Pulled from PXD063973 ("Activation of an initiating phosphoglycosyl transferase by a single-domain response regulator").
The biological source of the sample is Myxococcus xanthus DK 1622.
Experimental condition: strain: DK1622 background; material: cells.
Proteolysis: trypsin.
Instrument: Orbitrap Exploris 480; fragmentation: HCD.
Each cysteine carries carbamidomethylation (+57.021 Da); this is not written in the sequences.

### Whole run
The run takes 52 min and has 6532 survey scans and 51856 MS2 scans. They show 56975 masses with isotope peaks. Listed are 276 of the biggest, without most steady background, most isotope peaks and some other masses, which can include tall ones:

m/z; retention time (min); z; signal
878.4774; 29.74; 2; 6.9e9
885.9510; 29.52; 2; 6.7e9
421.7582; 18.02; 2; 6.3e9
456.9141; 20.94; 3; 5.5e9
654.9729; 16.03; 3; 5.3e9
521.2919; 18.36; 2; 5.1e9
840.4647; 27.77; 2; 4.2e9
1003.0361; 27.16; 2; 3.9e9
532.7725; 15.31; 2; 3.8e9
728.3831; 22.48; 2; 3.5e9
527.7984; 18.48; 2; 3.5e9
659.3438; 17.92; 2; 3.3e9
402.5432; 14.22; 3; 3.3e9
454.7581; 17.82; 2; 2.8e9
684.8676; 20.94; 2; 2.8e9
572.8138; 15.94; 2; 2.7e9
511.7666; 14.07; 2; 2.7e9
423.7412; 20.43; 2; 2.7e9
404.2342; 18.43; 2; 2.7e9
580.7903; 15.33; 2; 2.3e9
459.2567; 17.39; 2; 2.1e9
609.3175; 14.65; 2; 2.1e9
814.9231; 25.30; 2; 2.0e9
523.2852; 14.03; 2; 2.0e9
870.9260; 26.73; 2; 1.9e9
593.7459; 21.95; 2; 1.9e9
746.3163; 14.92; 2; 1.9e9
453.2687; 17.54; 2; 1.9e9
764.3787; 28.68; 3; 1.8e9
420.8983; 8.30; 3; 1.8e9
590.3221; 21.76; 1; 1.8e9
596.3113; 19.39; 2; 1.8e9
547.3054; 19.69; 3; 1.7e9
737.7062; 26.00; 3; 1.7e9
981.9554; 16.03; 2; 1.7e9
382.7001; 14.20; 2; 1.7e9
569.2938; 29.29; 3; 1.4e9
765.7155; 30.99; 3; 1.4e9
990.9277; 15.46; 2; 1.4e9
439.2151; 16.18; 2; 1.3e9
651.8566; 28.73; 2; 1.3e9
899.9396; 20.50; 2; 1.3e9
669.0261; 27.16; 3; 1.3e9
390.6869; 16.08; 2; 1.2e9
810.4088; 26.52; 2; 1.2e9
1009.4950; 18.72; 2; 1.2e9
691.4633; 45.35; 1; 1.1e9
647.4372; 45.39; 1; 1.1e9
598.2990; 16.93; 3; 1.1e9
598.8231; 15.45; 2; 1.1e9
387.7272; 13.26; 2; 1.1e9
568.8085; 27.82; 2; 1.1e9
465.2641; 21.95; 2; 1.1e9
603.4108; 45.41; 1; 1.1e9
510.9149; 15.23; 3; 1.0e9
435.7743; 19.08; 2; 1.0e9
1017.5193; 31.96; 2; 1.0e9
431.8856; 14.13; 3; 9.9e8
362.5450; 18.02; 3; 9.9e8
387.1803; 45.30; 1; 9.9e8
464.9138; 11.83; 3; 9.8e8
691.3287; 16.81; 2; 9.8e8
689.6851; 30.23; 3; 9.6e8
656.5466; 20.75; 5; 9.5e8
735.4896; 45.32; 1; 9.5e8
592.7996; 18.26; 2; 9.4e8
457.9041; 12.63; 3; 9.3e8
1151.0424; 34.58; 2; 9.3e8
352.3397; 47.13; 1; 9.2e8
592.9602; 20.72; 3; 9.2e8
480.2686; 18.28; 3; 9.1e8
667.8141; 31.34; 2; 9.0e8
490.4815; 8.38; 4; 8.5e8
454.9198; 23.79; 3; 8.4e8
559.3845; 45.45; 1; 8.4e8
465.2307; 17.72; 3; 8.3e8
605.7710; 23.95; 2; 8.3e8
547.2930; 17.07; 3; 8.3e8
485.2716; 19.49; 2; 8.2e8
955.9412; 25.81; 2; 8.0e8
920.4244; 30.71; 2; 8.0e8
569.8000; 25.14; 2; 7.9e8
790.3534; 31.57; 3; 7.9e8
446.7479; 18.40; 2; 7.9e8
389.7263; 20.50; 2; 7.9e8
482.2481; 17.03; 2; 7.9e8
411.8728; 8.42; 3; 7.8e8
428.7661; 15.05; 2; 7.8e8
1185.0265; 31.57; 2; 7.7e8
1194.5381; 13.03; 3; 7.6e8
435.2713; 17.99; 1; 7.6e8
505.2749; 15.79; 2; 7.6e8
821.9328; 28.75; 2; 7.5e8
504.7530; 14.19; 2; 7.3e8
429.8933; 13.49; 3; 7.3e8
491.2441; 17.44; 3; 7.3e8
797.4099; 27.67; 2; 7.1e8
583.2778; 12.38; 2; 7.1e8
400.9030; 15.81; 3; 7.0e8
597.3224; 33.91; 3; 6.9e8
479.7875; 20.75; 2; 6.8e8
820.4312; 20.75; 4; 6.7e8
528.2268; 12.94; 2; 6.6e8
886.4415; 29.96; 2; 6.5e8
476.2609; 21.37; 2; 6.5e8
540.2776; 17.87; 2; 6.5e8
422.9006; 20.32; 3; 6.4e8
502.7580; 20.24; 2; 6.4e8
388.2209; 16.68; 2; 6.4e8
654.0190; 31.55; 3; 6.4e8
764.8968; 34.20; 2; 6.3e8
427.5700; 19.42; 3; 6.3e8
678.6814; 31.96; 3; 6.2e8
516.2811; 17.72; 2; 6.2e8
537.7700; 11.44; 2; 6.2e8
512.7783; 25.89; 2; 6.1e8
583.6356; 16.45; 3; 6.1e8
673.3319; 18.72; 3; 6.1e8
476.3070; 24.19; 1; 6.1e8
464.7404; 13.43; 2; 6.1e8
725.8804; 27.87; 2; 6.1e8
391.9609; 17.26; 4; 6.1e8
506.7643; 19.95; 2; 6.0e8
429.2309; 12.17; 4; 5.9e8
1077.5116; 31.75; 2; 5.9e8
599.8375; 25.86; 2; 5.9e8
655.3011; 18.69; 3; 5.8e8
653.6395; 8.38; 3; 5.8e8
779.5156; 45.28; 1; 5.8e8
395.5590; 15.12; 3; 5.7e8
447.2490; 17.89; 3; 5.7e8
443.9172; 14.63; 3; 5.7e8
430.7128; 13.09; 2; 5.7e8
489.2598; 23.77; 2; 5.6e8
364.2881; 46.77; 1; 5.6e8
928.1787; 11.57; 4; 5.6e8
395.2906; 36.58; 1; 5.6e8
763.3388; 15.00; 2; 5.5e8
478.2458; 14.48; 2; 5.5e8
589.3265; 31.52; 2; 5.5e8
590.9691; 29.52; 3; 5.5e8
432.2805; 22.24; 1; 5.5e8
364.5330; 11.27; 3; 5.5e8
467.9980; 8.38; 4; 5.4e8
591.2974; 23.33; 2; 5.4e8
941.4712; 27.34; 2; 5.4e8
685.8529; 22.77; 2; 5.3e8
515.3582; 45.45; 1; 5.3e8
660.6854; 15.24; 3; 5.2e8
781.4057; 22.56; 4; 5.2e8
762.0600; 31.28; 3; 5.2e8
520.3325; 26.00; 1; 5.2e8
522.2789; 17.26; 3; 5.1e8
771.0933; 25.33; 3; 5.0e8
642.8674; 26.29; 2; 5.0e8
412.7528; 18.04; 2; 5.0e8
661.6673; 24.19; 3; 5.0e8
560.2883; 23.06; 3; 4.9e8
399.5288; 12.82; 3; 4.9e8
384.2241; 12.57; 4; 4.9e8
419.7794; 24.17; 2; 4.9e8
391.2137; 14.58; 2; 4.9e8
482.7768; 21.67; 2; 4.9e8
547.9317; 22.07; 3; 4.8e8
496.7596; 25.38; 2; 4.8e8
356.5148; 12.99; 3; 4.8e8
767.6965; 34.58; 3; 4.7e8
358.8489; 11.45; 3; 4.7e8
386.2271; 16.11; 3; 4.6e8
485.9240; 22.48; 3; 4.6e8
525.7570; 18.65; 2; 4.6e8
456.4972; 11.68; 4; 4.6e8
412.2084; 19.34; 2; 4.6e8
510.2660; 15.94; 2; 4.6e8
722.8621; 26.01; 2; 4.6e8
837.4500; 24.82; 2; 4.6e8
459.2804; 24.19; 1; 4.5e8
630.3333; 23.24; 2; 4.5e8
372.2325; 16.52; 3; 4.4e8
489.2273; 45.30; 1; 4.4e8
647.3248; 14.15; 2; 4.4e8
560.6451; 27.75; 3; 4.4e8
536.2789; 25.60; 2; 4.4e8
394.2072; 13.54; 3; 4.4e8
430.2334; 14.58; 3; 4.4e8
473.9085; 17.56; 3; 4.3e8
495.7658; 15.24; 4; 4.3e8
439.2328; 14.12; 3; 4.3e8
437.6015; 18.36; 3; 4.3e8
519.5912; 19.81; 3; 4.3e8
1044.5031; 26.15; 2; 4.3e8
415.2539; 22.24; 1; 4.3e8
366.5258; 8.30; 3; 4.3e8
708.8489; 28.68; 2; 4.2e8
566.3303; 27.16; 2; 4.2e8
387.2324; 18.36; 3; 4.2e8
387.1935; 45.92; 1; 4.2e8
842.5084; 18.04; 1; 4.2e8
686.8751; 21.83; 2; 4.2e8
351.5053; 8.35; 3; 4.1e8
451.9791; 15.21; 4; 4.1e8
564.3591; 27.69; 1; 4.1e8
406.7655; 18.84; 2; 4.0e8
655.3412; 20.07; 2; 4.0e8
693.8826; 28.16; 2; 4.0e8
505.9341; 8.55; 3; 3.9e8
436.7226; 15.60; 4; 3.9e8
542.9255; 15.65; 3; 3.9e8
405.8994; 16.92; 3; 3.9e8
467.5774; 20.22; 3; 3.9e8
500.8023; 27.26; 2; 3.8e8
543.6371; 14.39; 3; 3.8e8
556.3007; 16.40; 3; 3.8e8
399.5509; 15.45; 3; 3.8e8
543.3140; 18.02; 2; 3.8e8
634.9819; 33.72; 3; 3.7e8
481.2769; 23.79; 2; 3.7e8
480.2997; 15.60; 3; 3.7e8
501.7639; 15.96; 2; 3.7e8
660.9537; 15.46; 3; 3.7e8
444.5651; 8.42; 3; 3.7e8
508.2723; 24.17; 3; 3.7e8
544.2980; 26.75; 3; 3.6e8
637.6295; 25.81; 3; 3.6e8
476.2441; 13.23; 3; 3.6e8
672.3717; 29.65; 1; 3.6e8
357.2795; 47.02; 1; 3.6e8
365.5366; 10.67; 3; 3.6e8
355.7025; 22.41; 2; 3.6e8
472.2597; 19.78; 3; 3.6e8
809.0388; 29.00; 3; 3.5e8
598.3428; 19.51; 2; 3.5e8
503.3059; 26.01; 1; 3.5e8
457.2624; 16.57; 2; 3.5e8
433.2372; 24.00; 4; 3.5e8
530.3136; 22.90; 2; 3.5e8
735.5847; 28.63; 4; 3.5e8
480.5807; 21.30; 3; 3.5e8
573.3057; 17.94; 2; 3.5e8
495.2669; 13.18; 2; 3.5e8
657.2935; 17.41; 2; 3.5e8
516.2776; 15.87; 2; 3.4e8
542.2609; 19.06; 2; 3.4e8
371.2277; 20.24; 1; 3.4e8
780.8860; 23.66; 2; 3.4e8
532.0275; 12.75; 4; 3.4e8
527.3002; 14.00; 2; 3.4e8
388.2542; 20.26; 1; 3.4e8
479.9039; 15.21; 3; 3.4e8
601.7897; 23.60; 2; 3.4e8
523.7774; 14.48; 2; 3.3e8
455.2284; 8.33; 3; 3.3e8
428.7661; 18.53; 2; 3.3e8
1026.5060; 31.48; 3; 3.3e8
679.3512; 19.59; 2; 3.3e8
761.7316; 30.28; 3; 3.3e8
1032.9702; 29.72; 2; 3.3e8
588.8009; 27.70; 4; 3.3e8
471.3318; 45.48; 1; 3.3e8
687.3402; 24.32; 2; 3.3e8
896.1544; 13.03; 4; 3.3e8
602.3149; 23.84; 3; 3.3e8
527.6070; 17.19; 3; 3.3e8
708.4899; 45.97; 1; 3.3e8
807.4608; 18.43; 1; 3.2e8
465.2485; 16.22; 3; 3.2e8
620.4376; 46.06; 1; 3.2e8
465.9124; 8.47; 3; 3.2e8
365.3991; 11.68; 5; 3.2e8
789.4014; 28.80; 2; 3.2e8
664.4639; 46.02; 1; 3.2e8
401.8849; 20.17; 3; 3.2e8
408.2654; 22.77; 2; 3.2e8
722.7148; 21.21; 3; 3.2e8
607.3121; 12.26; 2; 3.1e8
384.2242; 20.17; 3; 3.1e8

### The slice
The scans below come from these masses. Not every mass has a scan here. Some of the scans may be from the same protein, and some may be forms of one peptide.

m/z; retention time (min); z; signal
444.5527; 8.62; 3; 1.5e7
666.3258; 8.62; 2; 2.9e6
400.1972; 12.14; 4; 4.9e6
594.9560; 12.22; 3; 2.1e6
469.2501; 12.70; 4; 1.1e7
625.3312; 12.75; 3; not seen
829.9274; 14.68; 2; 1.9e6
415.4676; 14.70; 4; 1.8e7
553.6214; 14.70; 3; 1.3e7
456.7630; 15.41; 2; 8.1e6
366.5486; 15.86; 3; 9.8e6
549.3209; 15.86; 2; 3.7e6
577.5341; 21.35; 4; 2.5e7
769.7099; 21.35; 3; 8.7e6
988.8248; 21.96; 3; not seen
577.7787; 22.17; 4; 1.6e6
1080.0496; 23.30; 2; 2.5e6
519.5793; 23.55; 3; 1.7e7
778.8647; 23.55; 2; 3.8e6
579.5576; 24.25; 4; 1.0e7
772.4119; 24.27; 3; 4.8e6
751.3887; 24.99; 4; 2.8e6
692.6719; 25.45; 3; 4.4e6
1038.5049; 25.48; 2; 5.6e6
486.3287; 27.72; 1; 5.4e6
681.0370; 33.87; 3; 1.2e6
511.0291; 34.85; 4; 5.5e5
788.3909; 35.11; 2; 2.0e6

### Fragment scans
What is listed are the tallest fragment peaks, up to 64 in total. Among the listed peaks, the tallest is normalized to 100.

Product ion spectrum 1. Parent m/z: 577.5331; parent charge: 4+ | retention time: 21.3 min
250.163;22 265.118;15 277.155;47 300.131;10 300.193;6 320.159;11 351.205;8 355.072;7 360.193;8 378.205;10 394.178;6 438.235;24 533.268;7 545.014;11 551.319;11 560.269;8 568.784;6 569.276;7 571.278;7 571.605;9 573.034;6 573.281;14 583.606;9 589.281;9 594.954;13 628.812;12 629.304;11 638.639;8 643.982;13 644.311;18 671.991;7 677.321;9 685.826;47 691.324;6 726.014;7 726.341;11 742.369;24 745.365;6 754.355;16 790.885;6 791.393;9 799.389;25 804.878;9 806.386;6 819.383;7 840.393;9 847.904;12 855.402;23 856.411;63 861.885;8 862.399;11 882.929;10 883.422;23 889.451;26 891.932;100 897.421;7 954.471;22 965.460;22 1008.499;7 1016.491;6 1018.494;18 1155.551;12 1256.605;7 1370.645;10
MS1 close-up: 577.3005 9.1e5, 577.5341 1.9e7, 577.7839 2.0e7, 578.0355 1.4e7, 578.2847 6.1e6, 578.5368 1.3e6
Labelled peaks: y3 at 351.21, y4 at 438.24, y5 at 551.32, y9 at 889.45, y10 at 1018.49, y11 at 1155.55, y12 at 1256.61, y12 2+ at 628.81, y13 at 1370.65, y13 2+ at 685.83, y14 2+ at 742.37, y15 2+ at 799.39, y15 3+ at 533.27, y16 2+ at 856.41, y16 3+ at 571.28, y17 2+ at 891.93, y17 3+ at 594.95, y18 2+ at 965.46, y18 3+ at 643.98, b2 at 277.16, b3 at 378.21, b19 3+ at 671.99, y11-H2O 2+ at 569.28, y13-NH3 2+ at 677.32, y15-NH3 2+ at 790.89, y16-NH3 2+ at 847.90, y17-H2O 2+ at 882.93, y17-NH3 2+ at 883.42, b3-H2O at 360.19, b7-H2O at 806.39, p-H2O 4+ at 573.03, p-NH3 4+ at 573.28, internal YT at 265.12, internal ANN at 300.13, internal TFA at 320.16, y18 3+ 13C at 644.31, y15-NH3 2+ 13C at 791.39
Ranking:
  IYTFANNINTHEGGSHLSGFK	very high, 99%

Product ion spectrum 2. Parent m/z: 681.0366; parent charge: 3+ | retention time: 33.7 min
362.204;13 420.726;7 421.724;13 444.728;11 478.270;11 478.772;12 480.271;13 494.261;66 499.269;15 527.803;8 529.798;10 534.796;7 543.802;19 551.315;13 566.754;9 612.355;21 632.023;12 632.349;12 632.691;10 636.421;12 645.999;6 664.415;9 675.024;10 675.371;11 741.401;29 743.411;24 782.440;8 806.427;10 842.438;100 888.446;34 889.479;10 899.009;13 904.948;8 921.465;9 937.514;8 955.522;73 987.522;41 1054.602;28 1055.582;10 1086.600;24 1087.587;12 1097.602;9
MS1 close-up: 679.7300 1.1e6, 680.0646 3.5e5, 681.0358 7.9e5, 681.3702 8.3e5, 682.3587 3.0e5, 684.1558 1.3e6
Labelled peaks: y4 at 362.20, y5 at 499.27, y6 at 612.36, y7 at 741.40, y8 at 842.44, y8 2+ at 421.72, y9 at 955.52, y9 2+ at 478.27, y10 at 1054.60, y10 2+ at 527.80, y15 2+ at 806.43, y17 2+ at 899.01, y18 3+ at 632.02, b8 at 888.45, b8 2+ at 444.73, b9 at 987.52, b9 2+ at 494.26, b10 at 1086.60, b10 2+ at 543.80, y9-H2O at 937.51, b10-H2O 2+ at 534.80, p-H2O 3+ at 675.02, p-NH3 3+ at 675.37, y9 2+ 13C at 478.77
Ranking:
  FPGKDTLEVVLTELHAGSK	very high, 99%

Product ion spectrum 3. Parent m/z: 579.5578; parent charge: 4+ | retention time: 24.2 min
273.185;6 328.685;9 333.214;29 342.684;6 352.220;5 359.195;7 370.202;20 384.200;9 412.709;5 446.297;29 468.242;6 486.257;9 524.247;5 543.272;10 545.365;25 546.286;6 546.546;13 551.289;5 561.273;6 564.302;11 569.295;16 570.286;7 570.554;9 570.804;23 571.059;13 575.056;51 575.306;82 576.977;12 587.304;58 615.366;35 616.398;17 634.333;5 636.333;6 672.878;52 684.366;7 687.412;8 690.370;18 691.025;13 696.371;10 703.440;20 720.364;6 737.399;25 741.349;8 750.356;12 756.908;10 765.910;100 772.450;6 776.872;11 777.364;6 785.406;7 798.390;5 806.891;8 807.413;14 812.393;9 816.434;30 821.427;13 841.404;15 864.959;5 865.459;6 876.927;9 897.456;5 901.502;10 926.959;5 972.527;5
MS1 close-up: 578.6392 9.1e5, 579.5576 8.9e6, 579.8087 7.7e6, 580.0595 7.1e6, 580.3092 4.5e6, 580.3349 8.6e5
Labelled peaks: y3 at 333.21, y4 at 446.30, y5 at 545.37, y5 2+ at 273.19, y6 at 616.40, y7 at 703.44, y7 2+ at 352.22, y12 2+ at 615.37, y13 2+ at 672.88, y14 2+ at 737.40, y15 2+ at 765.91, y16 2+ at 816.43, y17 2+ at 864.96, y17 3+ at 576.98, y20 3+ at 696.37, b4 at 486.26, b5 at 587.30, b6 2+ at 342.68, b7 at 785.41, b14 2+ at 750.36, b15 2+ at 806.89, y15-H2O 2+ at 756.91, b4-H2O at 468.24, b5-H2O at 569.30, b7-H2O 2+ at 384.20, b8-H2O 2+ at 412.71, b14-H2O 2+ at 741.35, b15-NH3 2+ at 798.39, b16-H2O 2+ at 841.40, b17-H2O 2+ at 876.93, b18-NH3 2+ at 926.96, p-H2O 4+ at 575.06, p-NH3 4+ at 575.31, internal KET at 359.20, y17 2+ 13C at 865.46
Ranking:
  DLKETPTGEDAREGLSAVISVK	very high, 99%

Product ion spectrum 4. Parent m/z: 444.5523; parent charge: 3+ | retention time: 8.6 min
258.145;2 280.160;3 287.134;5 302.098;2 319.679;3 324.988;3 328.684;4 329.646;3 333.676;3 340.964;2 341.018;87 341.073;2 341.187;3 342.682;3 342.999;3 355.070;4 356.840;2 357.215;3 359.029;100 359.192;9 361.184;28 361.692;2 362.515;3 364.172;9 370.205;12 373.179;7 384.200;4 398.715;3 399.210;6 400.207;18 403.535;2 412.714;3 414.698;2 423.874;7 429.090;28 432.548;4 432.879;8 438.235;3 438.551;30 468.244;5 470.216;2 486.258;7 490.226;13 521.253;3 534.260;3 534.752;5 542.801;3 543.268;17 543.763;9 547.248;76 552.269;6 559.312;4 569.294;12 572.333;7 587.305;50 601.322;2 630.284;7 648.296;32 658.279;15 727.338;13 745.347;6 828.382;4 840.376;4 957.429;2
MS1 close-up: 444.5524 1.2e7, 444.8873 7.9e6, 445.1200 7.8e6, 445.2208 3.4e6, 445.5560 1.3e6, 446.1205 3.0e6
Against scan 3, this peptide measures about 983.57 Da lighter. Shared peaks include scan 3's b4, b5 and b6 2+. Moved by the same mass, divided by the ion's charge: scan 3's y17 2+ to 373.18 (y7 2+ here).
Labelled peaks: y3 at 361.18, y4 at 490.23, y5 at 547.25, y6 at 648.30, y7 at 745.35, y7 2+ at 373.18, y10 2+ at 552.27, b3 at 357.22, b4 at 486.26, b5 at 587.31, b6 2+ at 342.68, y6-H2O at 630.28, y7-H2O at 727.34, y7-H2O 2+ at 364.17, y8-H2O at 828.38, y8-H2O 2+ at 414.70, y9-H2O at 957.43, y10-H2O 2+ at 543.27, y10-NH3 2+ at 543.76, b4-H2O at 468.24, b5-H2O at 569.29, b6-H2O 2+ at 333.68, b7-H2O 2+ at 384.20, b8-H2O 2+ at 412.71, b10-H2O 2+ at 534.75, a5 at 559.31, p-H2O 3+ at 438.55, internal KE at 258.15, internal GED at 302.10, internal KET at 359.19
Ranking:
  DLKETPTGEDAR	very high, 99%

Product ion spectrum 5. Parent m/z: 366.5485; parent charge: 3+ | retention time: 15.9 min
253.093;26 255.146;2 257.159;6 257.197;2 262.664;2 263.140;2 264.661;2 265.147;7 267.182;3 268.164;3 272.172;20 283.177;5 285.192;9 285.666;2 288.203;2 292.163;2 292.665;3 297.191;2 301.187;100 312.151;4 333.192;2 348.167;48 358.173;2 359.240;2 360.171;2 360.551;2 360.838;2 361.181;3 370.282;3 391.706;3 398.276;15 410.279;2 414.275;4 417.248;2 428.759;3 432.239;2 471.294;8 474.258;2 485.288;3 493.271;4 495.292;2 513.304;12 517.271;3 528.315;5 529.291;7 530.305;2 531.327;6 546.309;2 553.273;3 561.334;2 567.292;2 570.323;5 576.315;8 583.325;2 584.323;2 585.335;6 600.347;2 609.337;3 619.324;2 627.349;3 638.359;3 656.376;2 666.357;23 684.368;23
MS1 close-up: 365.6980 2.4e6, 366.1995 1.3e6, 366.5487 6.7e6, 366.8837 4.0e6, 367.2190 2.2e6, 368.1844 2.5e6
Labelled peaks: y3 at 301.19, y4 at 414.28, y5 at 471.29, y6 at 528.32, y6 2+ at 264.66, y7 at 585.34, b3 at 285.19, b4 at 398.28, b5 at 513.30, b5 2+ at 257.16, b6 at 570.32, b6 2+ at 285.67, b7 at 627.35, b8 at 684.37, y3-H2O at 283.18, b3-H2O at 267.18, b3-NH3 at 268.16, b5-H2O at 495.29, b7-H2O at 609.34, b8-H2O at 666.36, a3 at 257.20, a4 at 370.28, a8 at 656.38
Ranking:
  KGVLDGGGLPGK	very high, 99%

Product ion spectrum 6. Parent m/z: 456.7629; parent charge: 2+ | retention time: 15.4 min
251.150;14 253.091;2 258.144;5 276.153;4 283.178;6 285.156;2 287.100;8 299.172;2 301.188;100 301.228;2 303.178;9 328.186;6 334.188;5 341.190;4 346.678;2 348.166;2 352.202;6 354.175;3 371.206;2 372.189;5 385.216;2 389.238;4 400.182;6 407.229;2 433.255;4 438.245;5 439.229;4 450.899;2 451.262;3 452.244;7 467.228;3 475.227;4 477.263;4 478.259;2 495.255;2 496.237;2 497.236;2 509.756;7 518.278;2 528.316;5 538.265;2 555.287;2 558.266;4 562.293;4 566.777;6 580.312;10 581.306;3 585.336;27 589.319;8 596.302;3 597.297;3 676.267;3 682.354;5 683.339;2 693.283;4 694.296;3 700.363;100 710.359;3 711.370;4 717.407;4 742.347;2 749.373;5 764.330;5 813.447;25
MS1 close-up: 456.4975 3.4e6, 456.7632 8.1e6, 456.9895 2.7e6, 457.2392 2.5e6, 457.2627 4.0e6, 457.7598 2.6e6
Relative to scan 5, the neutral mass is about 185.11 Da lighter. Recurring here: that scan's y3, y6 and y7. Shifted by that mass: that scan's b5 to 328.19 (b3 here).
Labelled peaks: y3 at 301.19, y6 at 528.32, y7 at 585.34, y8 at 700.36, y9 at 813.45, y9 2+ at 407.23, b3 at 328.19, y3-H2O at 283.18, y8-H2O at 682.35, y8-NH3 at 683.34, internal GGGL at 285.16, internal DGGG at 287.10
Ranking:
  VLDGGGLPGK	very high, 99%

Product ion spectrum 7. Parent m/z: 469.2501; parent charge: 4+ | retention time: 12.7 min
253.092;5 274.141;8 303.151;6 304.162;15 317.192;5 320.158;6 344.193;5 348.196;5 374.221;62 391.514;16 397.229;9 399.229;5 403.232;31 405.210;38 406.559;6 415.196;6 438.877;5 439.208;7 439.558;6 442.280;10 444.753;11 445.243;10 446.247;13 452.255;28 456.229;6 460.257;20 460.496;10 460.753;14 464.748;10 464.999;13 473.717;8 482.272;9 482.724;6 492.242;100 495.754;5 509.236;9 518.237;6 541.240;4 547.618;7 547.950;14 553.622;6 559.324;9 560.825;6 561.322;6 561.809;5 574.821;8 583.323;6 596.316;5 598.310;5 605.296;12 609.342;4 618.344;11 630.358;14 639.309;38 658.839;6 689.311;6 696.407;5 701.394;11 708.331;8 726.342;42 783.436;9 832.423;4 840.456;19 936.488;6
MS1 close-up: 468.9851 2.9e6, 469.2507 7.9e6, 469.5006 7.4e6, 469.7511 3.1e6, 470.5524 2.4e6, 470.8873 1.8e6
Labelled peaks: y2 at 304.16, y3 at 405.21, y4 at 492.24, y5 at 639.31, y5 2+ at 320.16, y6 at 726.34, y8 at 936.49, y11 2+ at 658.84, y11 3+ at 439.56, y14 3+ at 553.62, y15 3+ at 596.32, b3 at 344.19, b4 at 445.24, b6 2+ at 348.20, b10 2+ at 574.82, b11 2+ at 618.34, y6-H2O at 708.33, b8-H2O 2+ at 460.75, b11-H2O 2+ at 609.34, p-H2O 4+ at 464.75, p-NH3 4+ at 465.00, internal HD at 253.09
Ranking:
  SKQTLHDKPISFSTER	very high, 99%
Probably co-isolated: HGFQAHGAASAHAALEAAR [z=4] - y3 at 317.19, y5 at 559.32, y6 at 630.36, y7 at 701.39

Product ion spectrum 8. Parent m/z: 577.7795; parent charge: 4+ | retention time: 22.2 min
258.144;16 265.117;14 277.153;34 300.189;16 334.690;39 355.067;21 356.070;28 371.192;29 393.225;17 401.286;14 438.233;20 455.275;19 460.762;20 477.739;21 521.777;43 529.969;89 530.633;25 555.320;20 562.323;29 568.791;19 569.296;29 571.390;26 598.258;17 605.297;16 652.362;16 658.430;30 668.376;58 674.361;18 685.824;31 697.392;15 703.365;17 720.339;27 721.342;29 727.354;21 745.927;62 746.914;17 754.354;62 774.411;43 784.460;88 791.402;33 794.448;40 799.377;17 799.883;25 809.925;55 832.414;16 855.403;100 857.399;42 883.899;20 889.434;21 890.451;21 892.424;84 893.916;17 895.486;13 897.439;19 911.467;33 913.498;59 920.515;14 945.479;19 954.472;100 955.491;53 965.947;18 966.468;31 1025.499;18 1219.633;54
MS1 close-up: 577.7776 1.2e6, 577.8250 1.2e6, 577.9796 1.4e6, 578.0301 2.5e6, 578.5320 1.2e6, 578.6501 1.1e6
Labelled peaks: y4 at 438.23, y13 2+ at 685.82, y15 2+ at 799.88, y17 2+ at 892.42, y18 2+ at 965.95, b2 at 277.15, b20 3+ at 721.34, y17-NH3 2+ at 883.90
Ranking:
  IYTFANN[+0.9840]INTHEGGSHLSGFK	low, 45%
  IYTFAN[+0.9840]NINTHEGGSHLSGFK	very low, 30%
  something else	very low, 25%
The peaks do not settle the modification site.

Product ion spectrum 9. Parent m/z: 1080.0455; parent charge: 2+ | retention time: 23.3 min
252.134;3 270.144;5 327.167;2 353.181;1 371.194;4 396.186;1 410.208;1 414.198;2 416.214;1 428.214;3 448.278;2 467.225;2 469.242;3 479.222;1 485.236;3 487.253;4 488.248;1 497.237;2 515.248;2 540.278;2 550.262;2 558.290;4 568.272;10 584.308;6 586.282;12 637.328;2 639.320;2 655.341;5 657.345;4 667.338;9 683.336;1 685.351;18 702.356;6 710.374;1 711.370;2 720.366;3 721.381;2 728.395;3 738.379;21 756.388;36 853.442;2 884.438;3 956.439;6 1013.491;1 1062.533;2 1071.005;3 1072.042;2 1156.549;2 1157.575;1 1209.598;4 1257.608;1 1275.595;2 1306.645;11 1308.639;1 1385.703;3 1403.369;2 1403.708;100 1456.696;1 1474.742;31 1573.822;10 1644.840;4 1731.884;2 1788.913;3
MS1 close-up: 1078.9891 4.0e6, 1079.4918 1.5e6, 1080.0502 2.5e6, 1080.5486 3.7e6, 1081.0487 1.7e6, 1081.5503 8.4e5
Labelled peaks: y4 at 448.28, y7 at 721.38, y8 at 884.44, y9 at 1013.49, y11 at 1209.60, y12 at 1306.65, y13 at 1403.71, y13 2+ at 702.36, y14 at 1474.74, y15 at 1573.82, y16 at 1644.84, y17 at 1731.88, y18 at 1788.91, b3 at 270.14, b4 at 371.19, b5 at 428.21, b6 at 515.25, b7 at 586.28, b8 at 685.35, b9 at 756.39, b10 at 853.44, y13-H2O at 1385.70, b3-H2O at 252.13, b4-H2O at 353.18, b5-H2O at 410.21, b6-H2O at 497.24, b7-H2O at 568.27, b8-H2O at 667.34, b9-H2O at 738.38, a6 at 487.25, a7 at 558.29, a9 at 728.40, internal PATG at 327.17, internal PATGS at 414.20, internal PATGSA at 485.24, internal PPPVEY at 683.34
Ranking:
  TPATGSAVAPPPVEYGTDSITK	very high, 99%

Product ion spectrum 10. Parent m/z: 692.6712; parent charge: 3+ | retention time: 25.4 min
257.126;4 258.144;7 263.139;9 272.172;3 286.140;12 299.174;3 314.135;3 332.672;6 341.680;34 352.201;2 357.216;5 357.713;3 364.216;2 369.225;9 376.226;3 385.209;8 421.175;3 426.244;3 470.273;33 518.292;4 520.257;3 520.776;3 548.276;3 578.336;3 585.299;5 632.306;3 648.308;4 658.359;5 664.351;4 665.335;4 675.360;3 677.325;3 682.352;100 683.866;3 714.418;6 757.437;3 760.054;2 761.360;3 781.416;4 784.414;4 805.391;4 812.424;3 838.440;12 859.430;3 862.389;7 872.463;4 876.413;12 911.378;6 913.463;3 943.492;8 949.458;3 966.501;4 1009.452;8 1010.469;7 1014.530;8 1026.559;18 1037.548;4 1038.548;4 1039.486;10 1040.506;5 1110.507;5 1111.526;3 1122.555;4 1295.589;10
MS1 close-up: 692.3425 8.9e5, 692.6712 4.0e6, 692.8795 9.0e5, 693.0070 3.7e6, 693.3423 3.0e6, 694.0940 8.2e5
Labelled peaks: y2 at 272.17, y3 at 369.23, y4 at 470.27, y5 at 585.30, y6 at 682.35, y6 2+ at 341.68, y7 at 781.42, y8 at 838.44, y9 at 966.50, y10 at 1037.55, b3 at 286.14, b4 at 385.21, b5 at 548.28, b8 at 876.41, b10 at 1110.51, b12 at 1295.59, y3-NH3 at 352.20, y6-H2O 2+ at 332.67, a3 at 258.14, a4 at 357.22, internal AQG at 257.13, internal VY at 263.14, internal PDT at 314.14, internal IVY at 376.23, internal YEQ at 421.18, y10 13C at 1038.55
Ranking:
  N[+0.9840]GIVYEQAYAQGVPDTPPR	very high, 98%

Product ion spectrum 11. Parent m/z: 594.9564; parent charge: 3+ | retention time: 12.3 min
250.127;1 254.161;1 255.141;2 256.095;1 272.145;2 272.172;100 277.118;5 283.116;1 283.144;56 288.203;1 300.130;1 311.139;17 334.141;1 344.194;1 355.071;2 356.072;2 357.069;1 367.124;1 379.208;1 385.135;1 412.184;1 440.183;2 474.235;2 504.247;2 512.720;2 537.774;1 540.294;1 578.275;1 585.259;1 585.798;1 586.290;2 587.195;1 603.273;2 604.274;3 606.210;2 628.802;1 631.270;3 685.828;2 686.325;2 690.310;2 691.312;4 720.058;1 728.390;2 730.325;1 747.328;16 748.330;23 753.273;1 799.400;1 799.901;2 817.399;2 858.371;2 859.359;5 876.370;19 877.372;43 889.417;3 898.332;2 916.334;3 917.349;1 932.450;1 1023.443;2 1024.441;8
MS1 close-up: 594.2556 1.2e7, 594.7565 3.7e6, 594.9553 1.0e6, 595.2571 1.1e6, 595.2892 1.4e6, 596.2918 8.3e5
Compared with scan 1, this peptide measures about 524.26 Da lighter. The peaks in common include that scan's y12 2+, y13 2+ and y15 2+.
Labelled peaks: y11 2+ at 578.28, y12 2+ at 628.80, y13 2+ at 685.83, y15 2+ at 799.40, b3 at 300.13, y7-H2O 2+ at 379.21, b7-NH3 at 748.33, b8-NH3 at 877.37, y13 2+ 13C at 686.33, y15 2+ 13C at 799.90
Ranking:
  ANNINTHEGGSHLSGFK	low, 60%
  something else	low, 40%

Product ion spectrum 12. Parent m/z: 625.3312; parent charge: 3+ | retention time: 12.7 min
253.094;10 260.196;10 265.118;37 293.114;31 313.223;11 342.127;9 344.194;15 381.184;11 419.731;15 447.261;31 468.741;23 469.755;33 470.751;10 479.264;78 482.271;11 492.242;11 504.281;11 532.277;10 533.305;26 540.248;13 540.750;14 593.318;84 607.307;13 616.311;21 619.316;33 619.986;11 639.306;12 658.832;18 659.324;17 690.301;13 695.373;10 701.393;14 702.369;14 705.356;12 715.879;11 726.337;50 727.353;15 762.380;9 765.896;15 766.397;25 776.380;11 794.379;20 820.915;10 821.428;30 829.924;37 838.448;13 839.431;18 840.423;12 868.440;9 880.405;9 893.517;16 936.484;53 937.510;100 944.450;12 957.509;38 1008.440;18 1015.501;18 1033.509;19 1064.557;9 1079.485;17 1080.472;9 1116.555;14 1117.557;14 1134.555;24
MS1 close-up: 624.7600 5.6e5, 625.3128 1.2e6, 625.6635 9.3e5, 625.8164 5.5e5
The same neutral mass as scan 7, in a different charge state and at about the same time. Shared peaks include scan 7's b3, y4, y5, y6, y8 and y11 2+.
Labelled peaks: y4 at 492.24, y5 at 639.31, y6 at 726.34, y7 at 839.43, y8 at 936.48, y8 2+ at 468.74, y9 at 1064.56, y11 2+ at 658.83, y13 2+ at 765.90, y14 2+ at 829.92, b3 at 344.19, b6 at 695.37, b8 2+ at 469.76, y14-H2O 2+ at 820.92, p-H2O 3+ at 619.32, internal HDK at 381.18, internal PISFS at 532.28, y13 2+ 13C at 766.40
Ranking:
  SKQTLHDKPISFSTER	very high, 99%

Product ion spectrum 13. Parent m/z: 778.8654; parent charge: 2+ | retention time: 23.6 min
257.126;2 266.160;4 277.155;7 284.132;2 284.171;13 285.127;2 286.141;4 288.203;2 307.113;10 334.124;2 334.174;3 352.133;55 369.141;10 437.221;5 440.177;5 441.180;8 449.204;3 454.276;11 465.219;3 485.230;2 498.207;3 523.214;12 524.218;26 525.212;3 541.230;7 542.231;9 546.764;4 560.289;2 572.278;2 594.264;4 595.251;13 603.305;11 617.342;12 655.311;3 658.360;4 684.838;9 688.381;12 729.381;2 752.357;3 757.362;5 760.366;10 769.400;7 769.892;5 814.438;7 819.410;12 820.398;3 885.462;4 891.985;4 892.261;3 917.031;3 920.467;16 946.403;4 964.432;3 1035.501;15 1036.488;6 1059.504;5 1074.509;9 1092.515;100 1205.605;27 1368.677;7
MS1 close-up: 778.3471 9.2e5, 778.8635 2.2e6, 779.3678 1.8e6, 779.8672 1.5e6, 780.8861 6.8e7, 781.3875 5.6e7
Labelled peaks: y2 at 284.17, y4 at 454.28, y5 at 617.34, y6 at 688.38, y7 at 819.41, y8 at 920.47, y9 at 1035.50, y10 at 1092.52, y10 2+ at 546.76, y11 at 1205.61, y11 2+ at 603.31, y12 at 1368.68, y12 2+ at 684.84, b3 at 352.13, b4 at 465.22, y2-H2O at 266.16, y10-H2O at 1074.51, b3-H2O at 334.12, a4 at 437.22, internal YI at 277.16, internal IGD at 286.14, internal YIG at 334.17, internal YIGD at 449.20
Ranking:
  GMYIGDTMAYGLHK	very high, 99%

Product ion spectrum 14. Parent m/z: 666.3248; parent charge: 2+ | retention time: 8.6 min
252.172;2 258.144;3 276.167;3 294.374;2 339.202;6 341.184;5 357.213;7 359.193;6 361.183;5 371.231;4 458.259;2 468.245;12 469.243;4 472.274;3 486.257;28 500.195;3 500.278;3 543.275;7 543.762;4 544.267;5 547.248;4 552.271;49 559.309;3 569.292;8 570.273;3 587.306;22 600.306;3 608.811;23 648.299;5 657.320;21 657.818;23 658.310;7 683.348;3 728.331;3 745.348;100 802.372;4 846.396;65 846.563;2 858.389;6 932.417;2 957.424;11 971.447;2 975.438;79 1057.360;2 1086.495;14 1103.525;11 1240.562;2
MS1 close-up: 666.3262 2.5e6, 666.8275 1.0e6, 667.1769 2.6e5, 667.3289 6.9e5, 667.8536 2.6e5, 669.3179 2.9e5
Same neutral mass as scan 4, at another charge and at about the same time. Recurring here: that scan's b3, b4, b5, y3, y5, y6, y7 and y10 2+.
Labelled peaks: y3 at 361.18, y5 at 547.25, y6 at 648.30, y7 at 745.35, y8 at 846.40, y9 at 975.44, y10 at 1103.53, y10 2+ at 552.27, y11 2+ at 608.81, b3 at 357.21, b4 at 486.26, b5 at 587.31, b10 at 1086.50, y9-H2O at 957.42, y10-NH3 2+ at 543.76, b3-H2O at 339.20, b4-H2O at 468.25, b5-H2O at 569.29, b5-NH3 at 570.27, a4 at 458.26, a5 at 559.31, p-H2O 2+ at 657.32, p-NH3 2+ at 657.82, internal KE at 258.14, internal KET-H2O at 341.18, internal KET at 359.19, internal LKE at 371.23, internal LKET at 472.27, internal PTGED at 500.20, y10-NH3 2+ 13C at 544.27
Ranking:
  DLKETPTGEDAR	very high, 99%

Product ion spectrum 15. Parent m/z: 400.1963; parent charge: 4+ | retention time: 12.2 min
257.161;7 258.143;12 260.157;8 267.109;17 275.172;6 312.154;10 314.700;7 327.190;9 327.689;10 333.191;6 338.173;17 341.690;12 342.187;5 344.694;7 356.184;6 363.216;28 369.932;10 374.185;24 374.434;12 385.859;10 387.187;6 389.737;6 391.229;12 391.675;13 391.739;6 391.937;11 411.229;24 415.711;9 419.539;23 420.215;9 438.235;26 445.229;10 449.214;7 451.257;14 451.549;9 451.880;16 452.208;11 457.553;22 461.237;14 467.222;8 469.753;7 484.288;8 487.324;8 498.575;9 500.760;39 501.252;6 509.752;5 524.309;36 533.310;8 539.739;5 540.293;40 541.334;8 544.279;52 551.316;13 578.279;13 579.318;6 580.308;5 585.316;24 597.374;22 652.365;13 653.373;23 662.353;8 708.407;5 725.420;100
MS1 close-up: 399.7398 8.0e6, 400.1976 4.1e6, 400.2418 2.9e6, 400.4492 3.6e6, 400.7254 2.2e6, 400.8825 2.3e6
Labelled peaks: y4 at 438.24, y5 at 551.32, y6 2+ at 344.69, y9 2+ at 445.23, y10 2+ at 509.75, y11 2+ at 578.28, y11 3+ at 385.86, y12 3+ at 419.54, y13 3+ at 457.55, y3-H2O at 333.19, y5-H2O at 533.31
Ranking:
  NINTHEGGSHLSGFK	high, 85%
  something else	very low, 15%

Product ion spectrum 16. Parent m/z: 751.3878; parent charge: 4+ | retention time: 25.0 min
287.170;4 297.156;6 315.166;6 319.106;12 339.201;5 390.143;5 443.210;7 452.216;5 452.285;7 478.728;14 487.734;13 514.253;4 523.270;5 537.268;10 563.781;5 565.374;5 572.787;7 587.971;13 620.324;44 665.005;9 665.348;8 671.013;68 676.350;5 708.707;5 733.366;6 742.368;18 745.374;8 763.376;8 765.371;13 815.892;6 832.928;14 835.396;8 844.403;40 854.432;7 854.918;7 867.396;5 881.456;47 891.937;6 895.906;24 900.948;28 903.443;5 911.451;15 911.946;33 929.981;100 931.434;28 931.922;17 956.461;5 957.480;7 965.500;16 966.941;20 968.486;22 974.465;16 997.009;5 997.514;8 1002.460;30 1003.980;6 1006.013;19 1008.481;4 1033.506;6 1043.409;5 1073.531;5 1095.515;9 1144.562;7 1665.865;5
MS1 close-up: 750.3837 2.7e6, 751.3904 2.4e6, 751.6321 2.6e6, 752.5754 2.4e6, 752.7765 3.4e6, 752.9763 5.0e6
Labelled peaks: y14 3+ at 523.27, y15 2+ at 832.93, y16 2+ at 881.46, y16 3+ at 587.97, y17 2+ at 929.98, y17 3+ at 620.32, y18 2+ at 965.50, b9 2+ at 452.22, b10 at 974.47, b10 2+ at 487.73, b11 at 1073.53, b11 2+ at 537.27, b12 at 1144.56, b12 2+ at 572.79, b9-H2O 2+ at 443.21, b10-H2O 2+ at 478.73, b12-H2O 2+ at 563.78, internal GSAV at 315.17, internal AVAP at 339.20
Ranking:
  MEKTPATGSAVAPPPVEYGTDSITKLEGR	high, 90%

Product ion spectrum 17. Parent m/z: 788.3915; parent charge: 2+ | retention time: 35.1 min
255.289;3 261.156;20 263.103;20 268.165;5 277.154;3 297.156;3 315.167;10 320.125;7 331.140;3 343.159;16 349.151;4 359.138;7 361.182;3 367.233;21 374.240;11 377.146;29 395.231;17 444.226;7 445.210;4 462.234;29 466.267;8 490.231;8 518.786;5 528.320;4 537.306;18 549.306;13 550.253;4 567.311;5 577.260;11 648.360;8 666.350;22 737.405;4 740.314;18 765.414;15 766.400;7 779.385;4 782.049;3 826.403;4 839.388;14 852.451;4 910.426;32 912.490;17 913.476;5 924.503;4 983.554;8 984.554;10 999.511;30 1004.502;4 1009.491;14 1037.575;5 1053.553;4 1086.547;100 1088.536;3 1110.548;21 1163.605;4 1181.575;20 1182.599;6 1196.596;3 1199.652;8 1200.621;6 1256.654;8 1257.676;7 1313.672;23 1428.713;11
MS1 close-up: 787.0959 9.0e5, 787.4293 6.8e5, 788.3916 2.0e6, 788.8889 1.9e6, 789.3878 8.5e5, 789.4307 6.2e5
Labelled peaks: y2 at 261.16, y3 at 374.24, y4 at 537.31, y5 at 666.35, y6 at 765.41, y7 at 912.49, y8 at 999.51, y9 at 1086.55, y10 at 1199.65, y11 at 1256.65, y12 at 1313.67, y13 at 1428.71, b2 at 263.10, b3 at 320.13, b4 at 377.15, b5 at 490.23, b6 at 577.26, b9 at 910.43, y10-NH3 at 1182.60, b4-H2O at 359.14, a4 at 349.15, a5 at 462.23, p-H2O 2+ at 779.39, internal YL at 277.15, internal GGIS at 315.17, internal DGGI at 343.16
Ranking:
  FDGGISSFVEYLNK	very high, 99%

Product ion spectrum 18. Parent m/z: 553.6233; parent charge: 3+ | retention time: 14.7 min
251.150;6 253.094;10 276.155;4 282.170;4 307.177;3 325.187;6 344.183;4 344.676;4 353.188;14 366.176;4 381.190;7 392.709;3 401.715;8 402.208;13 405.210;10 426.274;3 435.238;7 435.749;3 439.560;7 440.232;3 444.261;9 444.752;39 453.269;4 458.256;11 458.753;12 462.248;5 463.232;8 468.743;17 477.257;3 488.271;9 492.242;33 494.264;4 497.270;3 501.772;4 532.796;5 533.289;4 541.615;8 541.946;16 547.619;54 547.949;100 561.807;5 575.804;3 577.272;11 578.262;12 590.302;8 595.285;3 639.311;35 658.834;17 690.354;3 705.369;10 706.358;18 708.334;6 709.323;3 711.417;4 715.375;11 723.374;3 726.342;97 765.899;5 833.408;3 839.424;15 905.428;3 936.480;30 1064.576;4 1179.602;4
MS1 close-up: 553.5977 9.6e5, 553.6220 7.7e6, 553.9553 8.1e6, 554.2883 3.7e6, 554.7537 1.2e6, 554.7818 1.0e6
Compared with scan 7, the neutral mass is about 215.12 Da lighter. The peaks in common include scan 7's y3, y4, y5, y6, y8, y11 2+ and y11 3+.
Labelled peaks: y3 at 405.21, y4 at 492.24, y5 at 639.31, y6 at 726.34, y7 at 839.42, y8 at 936.48, y8 2+ at 468.74, y9 at 1064.58, y9 2+ at 532.80, y10 at 1179.60, y10 2+ at 590.30, y11 2+ at 658.83, y11 3+ at 439.56, y12 2+ at 715.38, y13 2+ at 765.90, b5 at 595.29, b6 at 723.37, y6-H2O at 708.33, y6-NH3 at 709.32, b3-H2O at 325.19, b4-H2O at 462.25, b4-NH3 at 463.23, b5-H2O at 577.27, b5-NH3 at 578.26, b6-H2O at 705.37, b6-NH3 at 706.36, b6-H2O 2+ at 353.19, b7-H2O 2+ at 401.72, b7-NH3 2+ at 402.21, b8-H2O 2+ at 458.26, b8-NH3 2+ at 458.75, b9-H2O 2+ at 501.77, b10-NH3 2+ at 575.80, p-H2O 3+ at 547.62, p-NH3 3+ at 547.95, internal LH at 251.15, internal HD at 253.09, internal LHD at 366.18, internal HDK at 381.19, internal KPIS at 426.27
Ranking:
  QTLHDKPISFSTER	very high, 99%

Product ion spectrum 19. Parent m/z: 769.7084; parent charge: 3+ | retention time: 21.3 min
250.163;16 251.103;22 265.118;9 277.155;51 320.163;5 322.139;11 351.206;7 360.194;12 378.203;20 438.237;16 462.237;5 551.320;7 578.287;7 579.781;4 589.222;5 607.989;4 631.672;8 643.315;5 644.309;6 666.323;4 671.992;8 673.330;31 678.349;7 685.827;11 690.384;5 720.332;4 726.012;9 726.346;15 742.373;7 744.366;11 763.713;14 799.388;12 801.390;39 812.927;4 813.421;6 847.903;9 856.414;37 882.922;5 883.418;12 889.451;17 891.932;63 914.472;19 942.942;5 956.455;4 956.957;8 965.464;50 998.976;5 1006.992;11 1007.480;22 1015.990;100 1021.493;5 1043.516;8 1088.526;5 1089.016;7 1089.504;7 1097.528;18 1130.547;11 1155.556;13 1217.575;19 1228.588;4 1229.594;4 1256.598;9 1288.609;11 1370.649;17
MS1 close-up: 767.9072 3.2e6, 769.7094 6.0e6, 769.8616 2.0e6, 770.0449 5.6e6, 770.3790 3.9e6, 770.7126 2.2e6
Same neutral mass as scan 1, at another charge and at about the same time. Recurring here: that scan's y12, y13, y13 2+, y14 2+, y15 2+, y16 2+, y17 2+ and y18 2+.
Labelled peaks: y3 at 351.21, y4 at 438.24, y5 at 551.32, y9 at 889.45, y11 at 1155.56, y11 2+ at 578.29, y12 at 1256.60, y13 at 1370.65, y13 2+ at 685.83, y14 2+ at 742.37, y15 2+ at 799.39, y16 2+ at 856.41, y17 2+ at 891.93, y18 2+ at 965.46, y19 2+ at 1015.99, y20 2+ at 1097.53, b2 at 277.16, b3 at 378.20, b19 2+ at 1007.48, y16-NH3 2+ at 847.90, y17-H2O 2+ at 882.92, y17-NH3 2+ at 883.42, y18-H2O 2+ at 956.46, y18-NH3 2+ at 956.96, y19-H2O 2+ at 1006.99, y20-H2O 2+ at 1088.53, y20-NH3 2+ at 1089.02, b3-H2O at 360.19, p-H2O 3+ at 763.71, internal YT at 265.12, internal TFA at 320.16
Ranking:
  IYTFANNINTHEGGSHLSGFK	very high, 99%

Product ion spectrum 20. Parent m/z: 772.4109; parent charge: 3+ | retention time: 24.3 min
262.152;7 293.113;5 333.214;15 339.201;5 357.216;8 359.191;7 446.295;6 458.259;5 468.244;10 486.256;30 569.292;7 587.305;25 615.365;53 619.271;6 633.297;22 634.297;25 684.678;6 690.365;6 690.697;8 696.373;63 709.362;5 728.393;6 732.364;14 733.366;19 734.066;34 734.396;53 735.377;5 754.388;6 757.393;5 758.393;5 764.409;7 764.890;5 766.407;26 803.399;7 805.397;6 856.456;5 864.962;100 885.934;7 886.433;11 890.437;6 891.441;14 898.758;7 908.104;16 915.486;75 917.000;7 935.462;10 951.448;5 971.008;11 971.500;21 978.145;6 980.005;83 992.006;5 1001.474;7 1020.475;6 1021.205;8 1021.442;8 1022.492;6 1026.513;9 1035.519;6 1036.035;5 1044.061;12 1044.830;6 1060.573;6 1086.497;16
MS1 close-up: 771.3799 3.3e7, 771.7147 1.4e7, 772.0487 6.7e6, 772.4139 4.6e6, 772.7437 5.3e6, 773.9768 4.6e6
Same neutral mass as scan 3, at another charge and at about the same time. The peaks in common include that scan's b4, b5, y3, y4, y12 2+, y17 2+ and y20 3+.
Labelled peaks: y3 at 333.21, y4 at 446.30, y12 2+ at 615.37, y17 2+ at 864.96, y18 2+ at 915.49, y19 2+ at 980.01, y20 2+ at 1044.06, y20 3+ at 696.37, y21 3+ at 734.07, b3 at 357.22, b4 at 486.26, b5 at 587.31, b10 at 1086.50, b17 2+ at 885.93, b18 2+ at 935.46, b19 2+ at 992.01, b20 2+ at 1035.52, y14-H2O 2+ at 728.39, y15-NH3 2+ at 757.39, y17-NH3 2+ at 856.46, y19-H2O 2+ at 971.01, y19-NH3 2+ at 971.50, b3-H2O at 339.20, b4-H2O at 468.24, b5-H2O at 569.29, b20-H2O 2+ at 1026.51, a4 at 458.26, p-H2O 3+ at 766.41, internal KET at 359.19, y21 3+ 13C at 734.40, b17 2+ 13C at 886.43
Ranking:
  DLKETPTGEDAREGLSAVISVK	high, 90%

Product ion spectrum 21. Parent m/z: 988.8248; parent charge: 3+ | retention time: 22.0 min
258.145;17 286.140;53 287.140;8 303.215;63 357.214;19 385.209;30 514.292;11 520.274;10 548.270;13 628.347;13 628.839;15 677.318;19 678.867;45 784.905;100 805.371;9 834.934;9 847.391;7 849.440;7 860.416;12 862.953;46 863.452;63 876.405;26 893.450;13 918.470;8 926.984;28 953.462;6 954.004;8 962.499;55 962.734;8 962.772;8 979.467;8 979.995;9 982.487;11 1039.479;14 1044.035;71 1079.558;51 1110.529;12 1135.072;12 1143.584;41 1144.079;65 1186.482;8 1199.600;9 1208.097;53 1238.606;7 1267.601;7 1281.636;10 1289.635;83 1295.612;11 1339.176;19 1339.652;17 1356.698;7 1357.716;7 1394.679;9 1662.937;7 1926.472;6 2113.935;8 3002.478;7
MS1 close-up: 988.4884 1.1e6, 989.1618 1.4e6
Labelled peaks: y2 at 303.22, y11 2+ at 628.35, y12 2+ at 678.87, y14 2+ at 784.91, y16 2+ at 862.95, y17 2+ at 926.98, y18 2+ at 962.50, y19 2+ at 1044.04, y20 2+ at 1079.56, y21 2+ at 1143.58, y22 2+ at 1208.10, y23 2+ at 1289.64, y24 2+ at 1339.18, b3 at 286.14, b4 at 385.21, b5 at 548.27, b6 at 677.32, b7 at 805.37, b8 at 876.41, b9 at 1039.48, b10 at 1110.53, b12 at 1295.61, b13 at 1394.68, y17-NH3 2+ at 918.47, y21-NH3 2+ at 1135.07, y22-NH3 2+ at 1199.60, a3 at 258.15, a4 at 357.21, a12 at 1267.60, p-NH3 3+ at 982.49, y16 2+ 13C at 863.45, y21 2+ 13C at 1144.08
Ranking:
  N[+0.9840]GIVYEQAYAQGVPDTPPREVGTTDKR with an M+2 precursor	high, 90%

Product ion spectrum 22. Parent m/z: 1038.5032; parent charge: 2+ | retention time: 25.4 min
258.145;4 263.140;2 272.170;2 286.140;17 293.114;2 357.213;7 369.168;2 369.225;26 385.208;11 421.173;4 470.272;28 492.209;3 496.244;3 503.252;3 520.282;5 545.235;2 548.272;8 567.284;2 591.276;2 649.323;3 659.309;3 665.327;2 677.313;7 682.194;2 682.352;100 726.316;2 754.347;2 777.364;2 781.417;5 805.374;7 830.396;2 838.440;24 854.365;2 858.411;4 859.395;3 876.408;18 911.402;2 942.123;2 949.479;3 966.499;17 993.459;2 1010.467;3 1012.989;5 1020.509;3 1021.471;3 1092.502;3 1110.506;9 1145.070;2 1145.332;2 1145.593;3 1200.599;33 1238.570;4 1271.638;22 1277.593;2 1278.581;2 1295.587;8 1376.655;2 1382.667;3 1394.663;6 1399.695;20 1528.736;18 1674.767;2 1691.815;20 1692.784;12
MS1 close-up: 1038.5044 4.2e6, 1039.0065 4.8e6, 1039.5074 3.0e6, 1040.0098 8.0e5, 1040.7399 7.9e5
The same neutral mass as scan 10, at another charge and at about the same time. The peaks in common include that scan's b12, y2, y3, y4, y6, y7, y8 and y9.
Labelled peaks: y2 at 272.17, y3 at 369.23, y4 at 470.27, y6 at 682.35, y7 at 781.42, y8 at 838.44, y9 at 966.50, y11 at 1200.60, y12 at 1271.64, y13 at 1399.70, y14 at 1528.74, y15 at 1691.82, b3 at 286.14, b4 at 385.21, b5 at 548.27, b6 at 677.31, b7 at 805.37, b8 at 876.41, b10 at 1110.51, b11 at 1238.57, b12 at 1295.59, b13 at 1394.66, y5-H2O at 567.28, y6-NH3 at 665.33, y9-NH3 at 949.48, y10-NH3 at 1020.51, y13-NH3 at 1382.67, y15-NH3 at 1674.77, b6-H2O at 659.31, b10-H2O at 1092.50, b13-H2O at 1376.66, a3 at 258.15, a4 at 357.21, a6 at 649.32, internal VY at 263.14, internal YE at 293.11, internal YEQ at 421.17, internal YEQA at 492.21
Ranking:
  N[+0.9840]GIVYEQAYAQGVPDTPPR	very high, 99%

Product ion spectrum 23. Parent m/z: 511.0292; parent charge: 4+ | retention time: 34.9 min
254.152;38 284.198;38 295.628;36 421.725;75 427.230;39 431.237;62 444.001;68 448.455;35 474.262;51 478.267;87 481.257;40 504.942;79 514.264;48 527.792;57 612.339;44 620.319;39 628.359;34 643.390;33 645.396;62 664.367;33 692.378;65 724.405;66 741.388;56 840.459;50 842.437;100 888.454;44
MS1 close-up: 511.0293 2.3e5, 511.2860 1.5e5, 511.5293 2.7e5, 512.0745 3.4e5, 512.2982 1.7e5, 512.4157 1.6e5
Same neutral mass as scan 2, at another charge. The peaks in common include that scan's b8, y7, y8, y8 2+, y9 2+ and y10 2+.
Labelled peaks: y6 at 612.34, y7 at 741.39, y8 at 842.44, y8 2+ at 421.73, y9 2+ at 478.27, y10 2+ at 527.79, y18 4+ at 474.26, b8 at 888.45, b15 2+ at 840.46, y5-H2O at 481.26
Ranking:
  FPGKDTLEVVLTELHAGSK	high, 90%

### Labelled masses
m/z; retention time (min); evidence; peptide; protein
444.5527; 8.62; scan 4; DLKETPTGEDAR; gyrB
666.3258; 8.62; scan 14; DLKETPTGEDAR; gyrB
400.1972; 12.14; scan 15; NINTHEGGSHLSGFK; gyrB
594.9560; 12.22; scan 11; ANNINTHEGGSHLSGFK (uncertain); gyrB, if the peptide is right
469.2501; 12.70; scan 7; SKQTLHDKPISFSTER; gyrB
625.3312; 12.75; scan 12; SKQTLHDKPISFSTER; gyrB
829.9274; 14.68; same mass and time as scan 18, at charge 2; QTLHDKPISFSTER; gyrB
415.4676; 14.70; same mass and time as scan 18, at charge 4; QTLHDKPISFSTER; gyrB
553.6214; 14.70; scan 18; QTLHDKPISFSTER; gyrB
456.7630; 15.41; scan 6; VLDGGGLPGK; gyrB
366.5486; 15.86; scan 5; KGVLDGGGLPGK; gyrB
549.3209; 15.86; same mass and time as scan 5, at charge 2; KGVLDGGGLPGK; gyrB
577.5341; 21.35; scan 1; IYTFANNINTHEGGSHLSGFK; gyrB
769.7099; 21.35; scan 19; IYTFANNINTHEGGSHLSGFK; gyrB
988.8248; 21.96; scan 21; N[+0.9840]GIVYEQAYAQGVPDTPPREVGTTDKR with an M+2 precursor; gyrB
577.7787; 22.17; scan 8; IYTFANN[+0.9840]INTHEGGSHLSGFK (only a guess); gyrB, if the peptide is right
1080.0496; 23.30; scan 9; TPATGSAVAPPPVEYGTDSITK; gyrB
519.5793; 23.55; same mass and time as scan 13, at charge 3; GMYIGDTMAYGLHK; gyrB
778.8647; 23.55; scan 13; GMYIGDTMAYGLHK; gyrB
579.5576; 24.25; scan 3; DLKETPTGEDAREGLSAVISVK; gyrB
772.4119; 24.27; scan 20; DLKETPTGEDAREGLSAVISVK; gyrB
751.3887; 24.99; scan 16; MEKTPATGSAVAPPPVEYGTDSITKLEGR; gyrB
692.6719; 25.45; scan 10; N[+0.9840]GIVYEQAYAQGVPDTPPR; gyrB
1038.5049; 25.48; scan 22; N[+0.9840]GIVYEQAYAQGVPDTPPR; gyrB
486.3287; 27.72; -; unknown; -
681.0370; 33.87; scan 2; FPGKDTLEVVLTELHAGSK; gyrB
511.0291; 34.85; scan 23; FPGKDTLEVVLTELHAGSK; gyrB
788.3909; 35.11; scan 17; FDGGISSFVEYLNK; gyrB

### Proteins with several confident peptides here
- Scans 1, 2, 3, 4, 5, 6, 7, 9, 10, 12, 13, 14, 15, 16, 17, 18, 19, 20, 21, 22 and 23: 15 peptides of DNA gyrase subunit B (gyrB, Q1DFM8). These scans cover residues 1-29, 37-50, 98-116, 150-176, 230-259, 278-298, 317-338 and 407-418 of its 815 residues. Scans 8 and 11 may belong here too.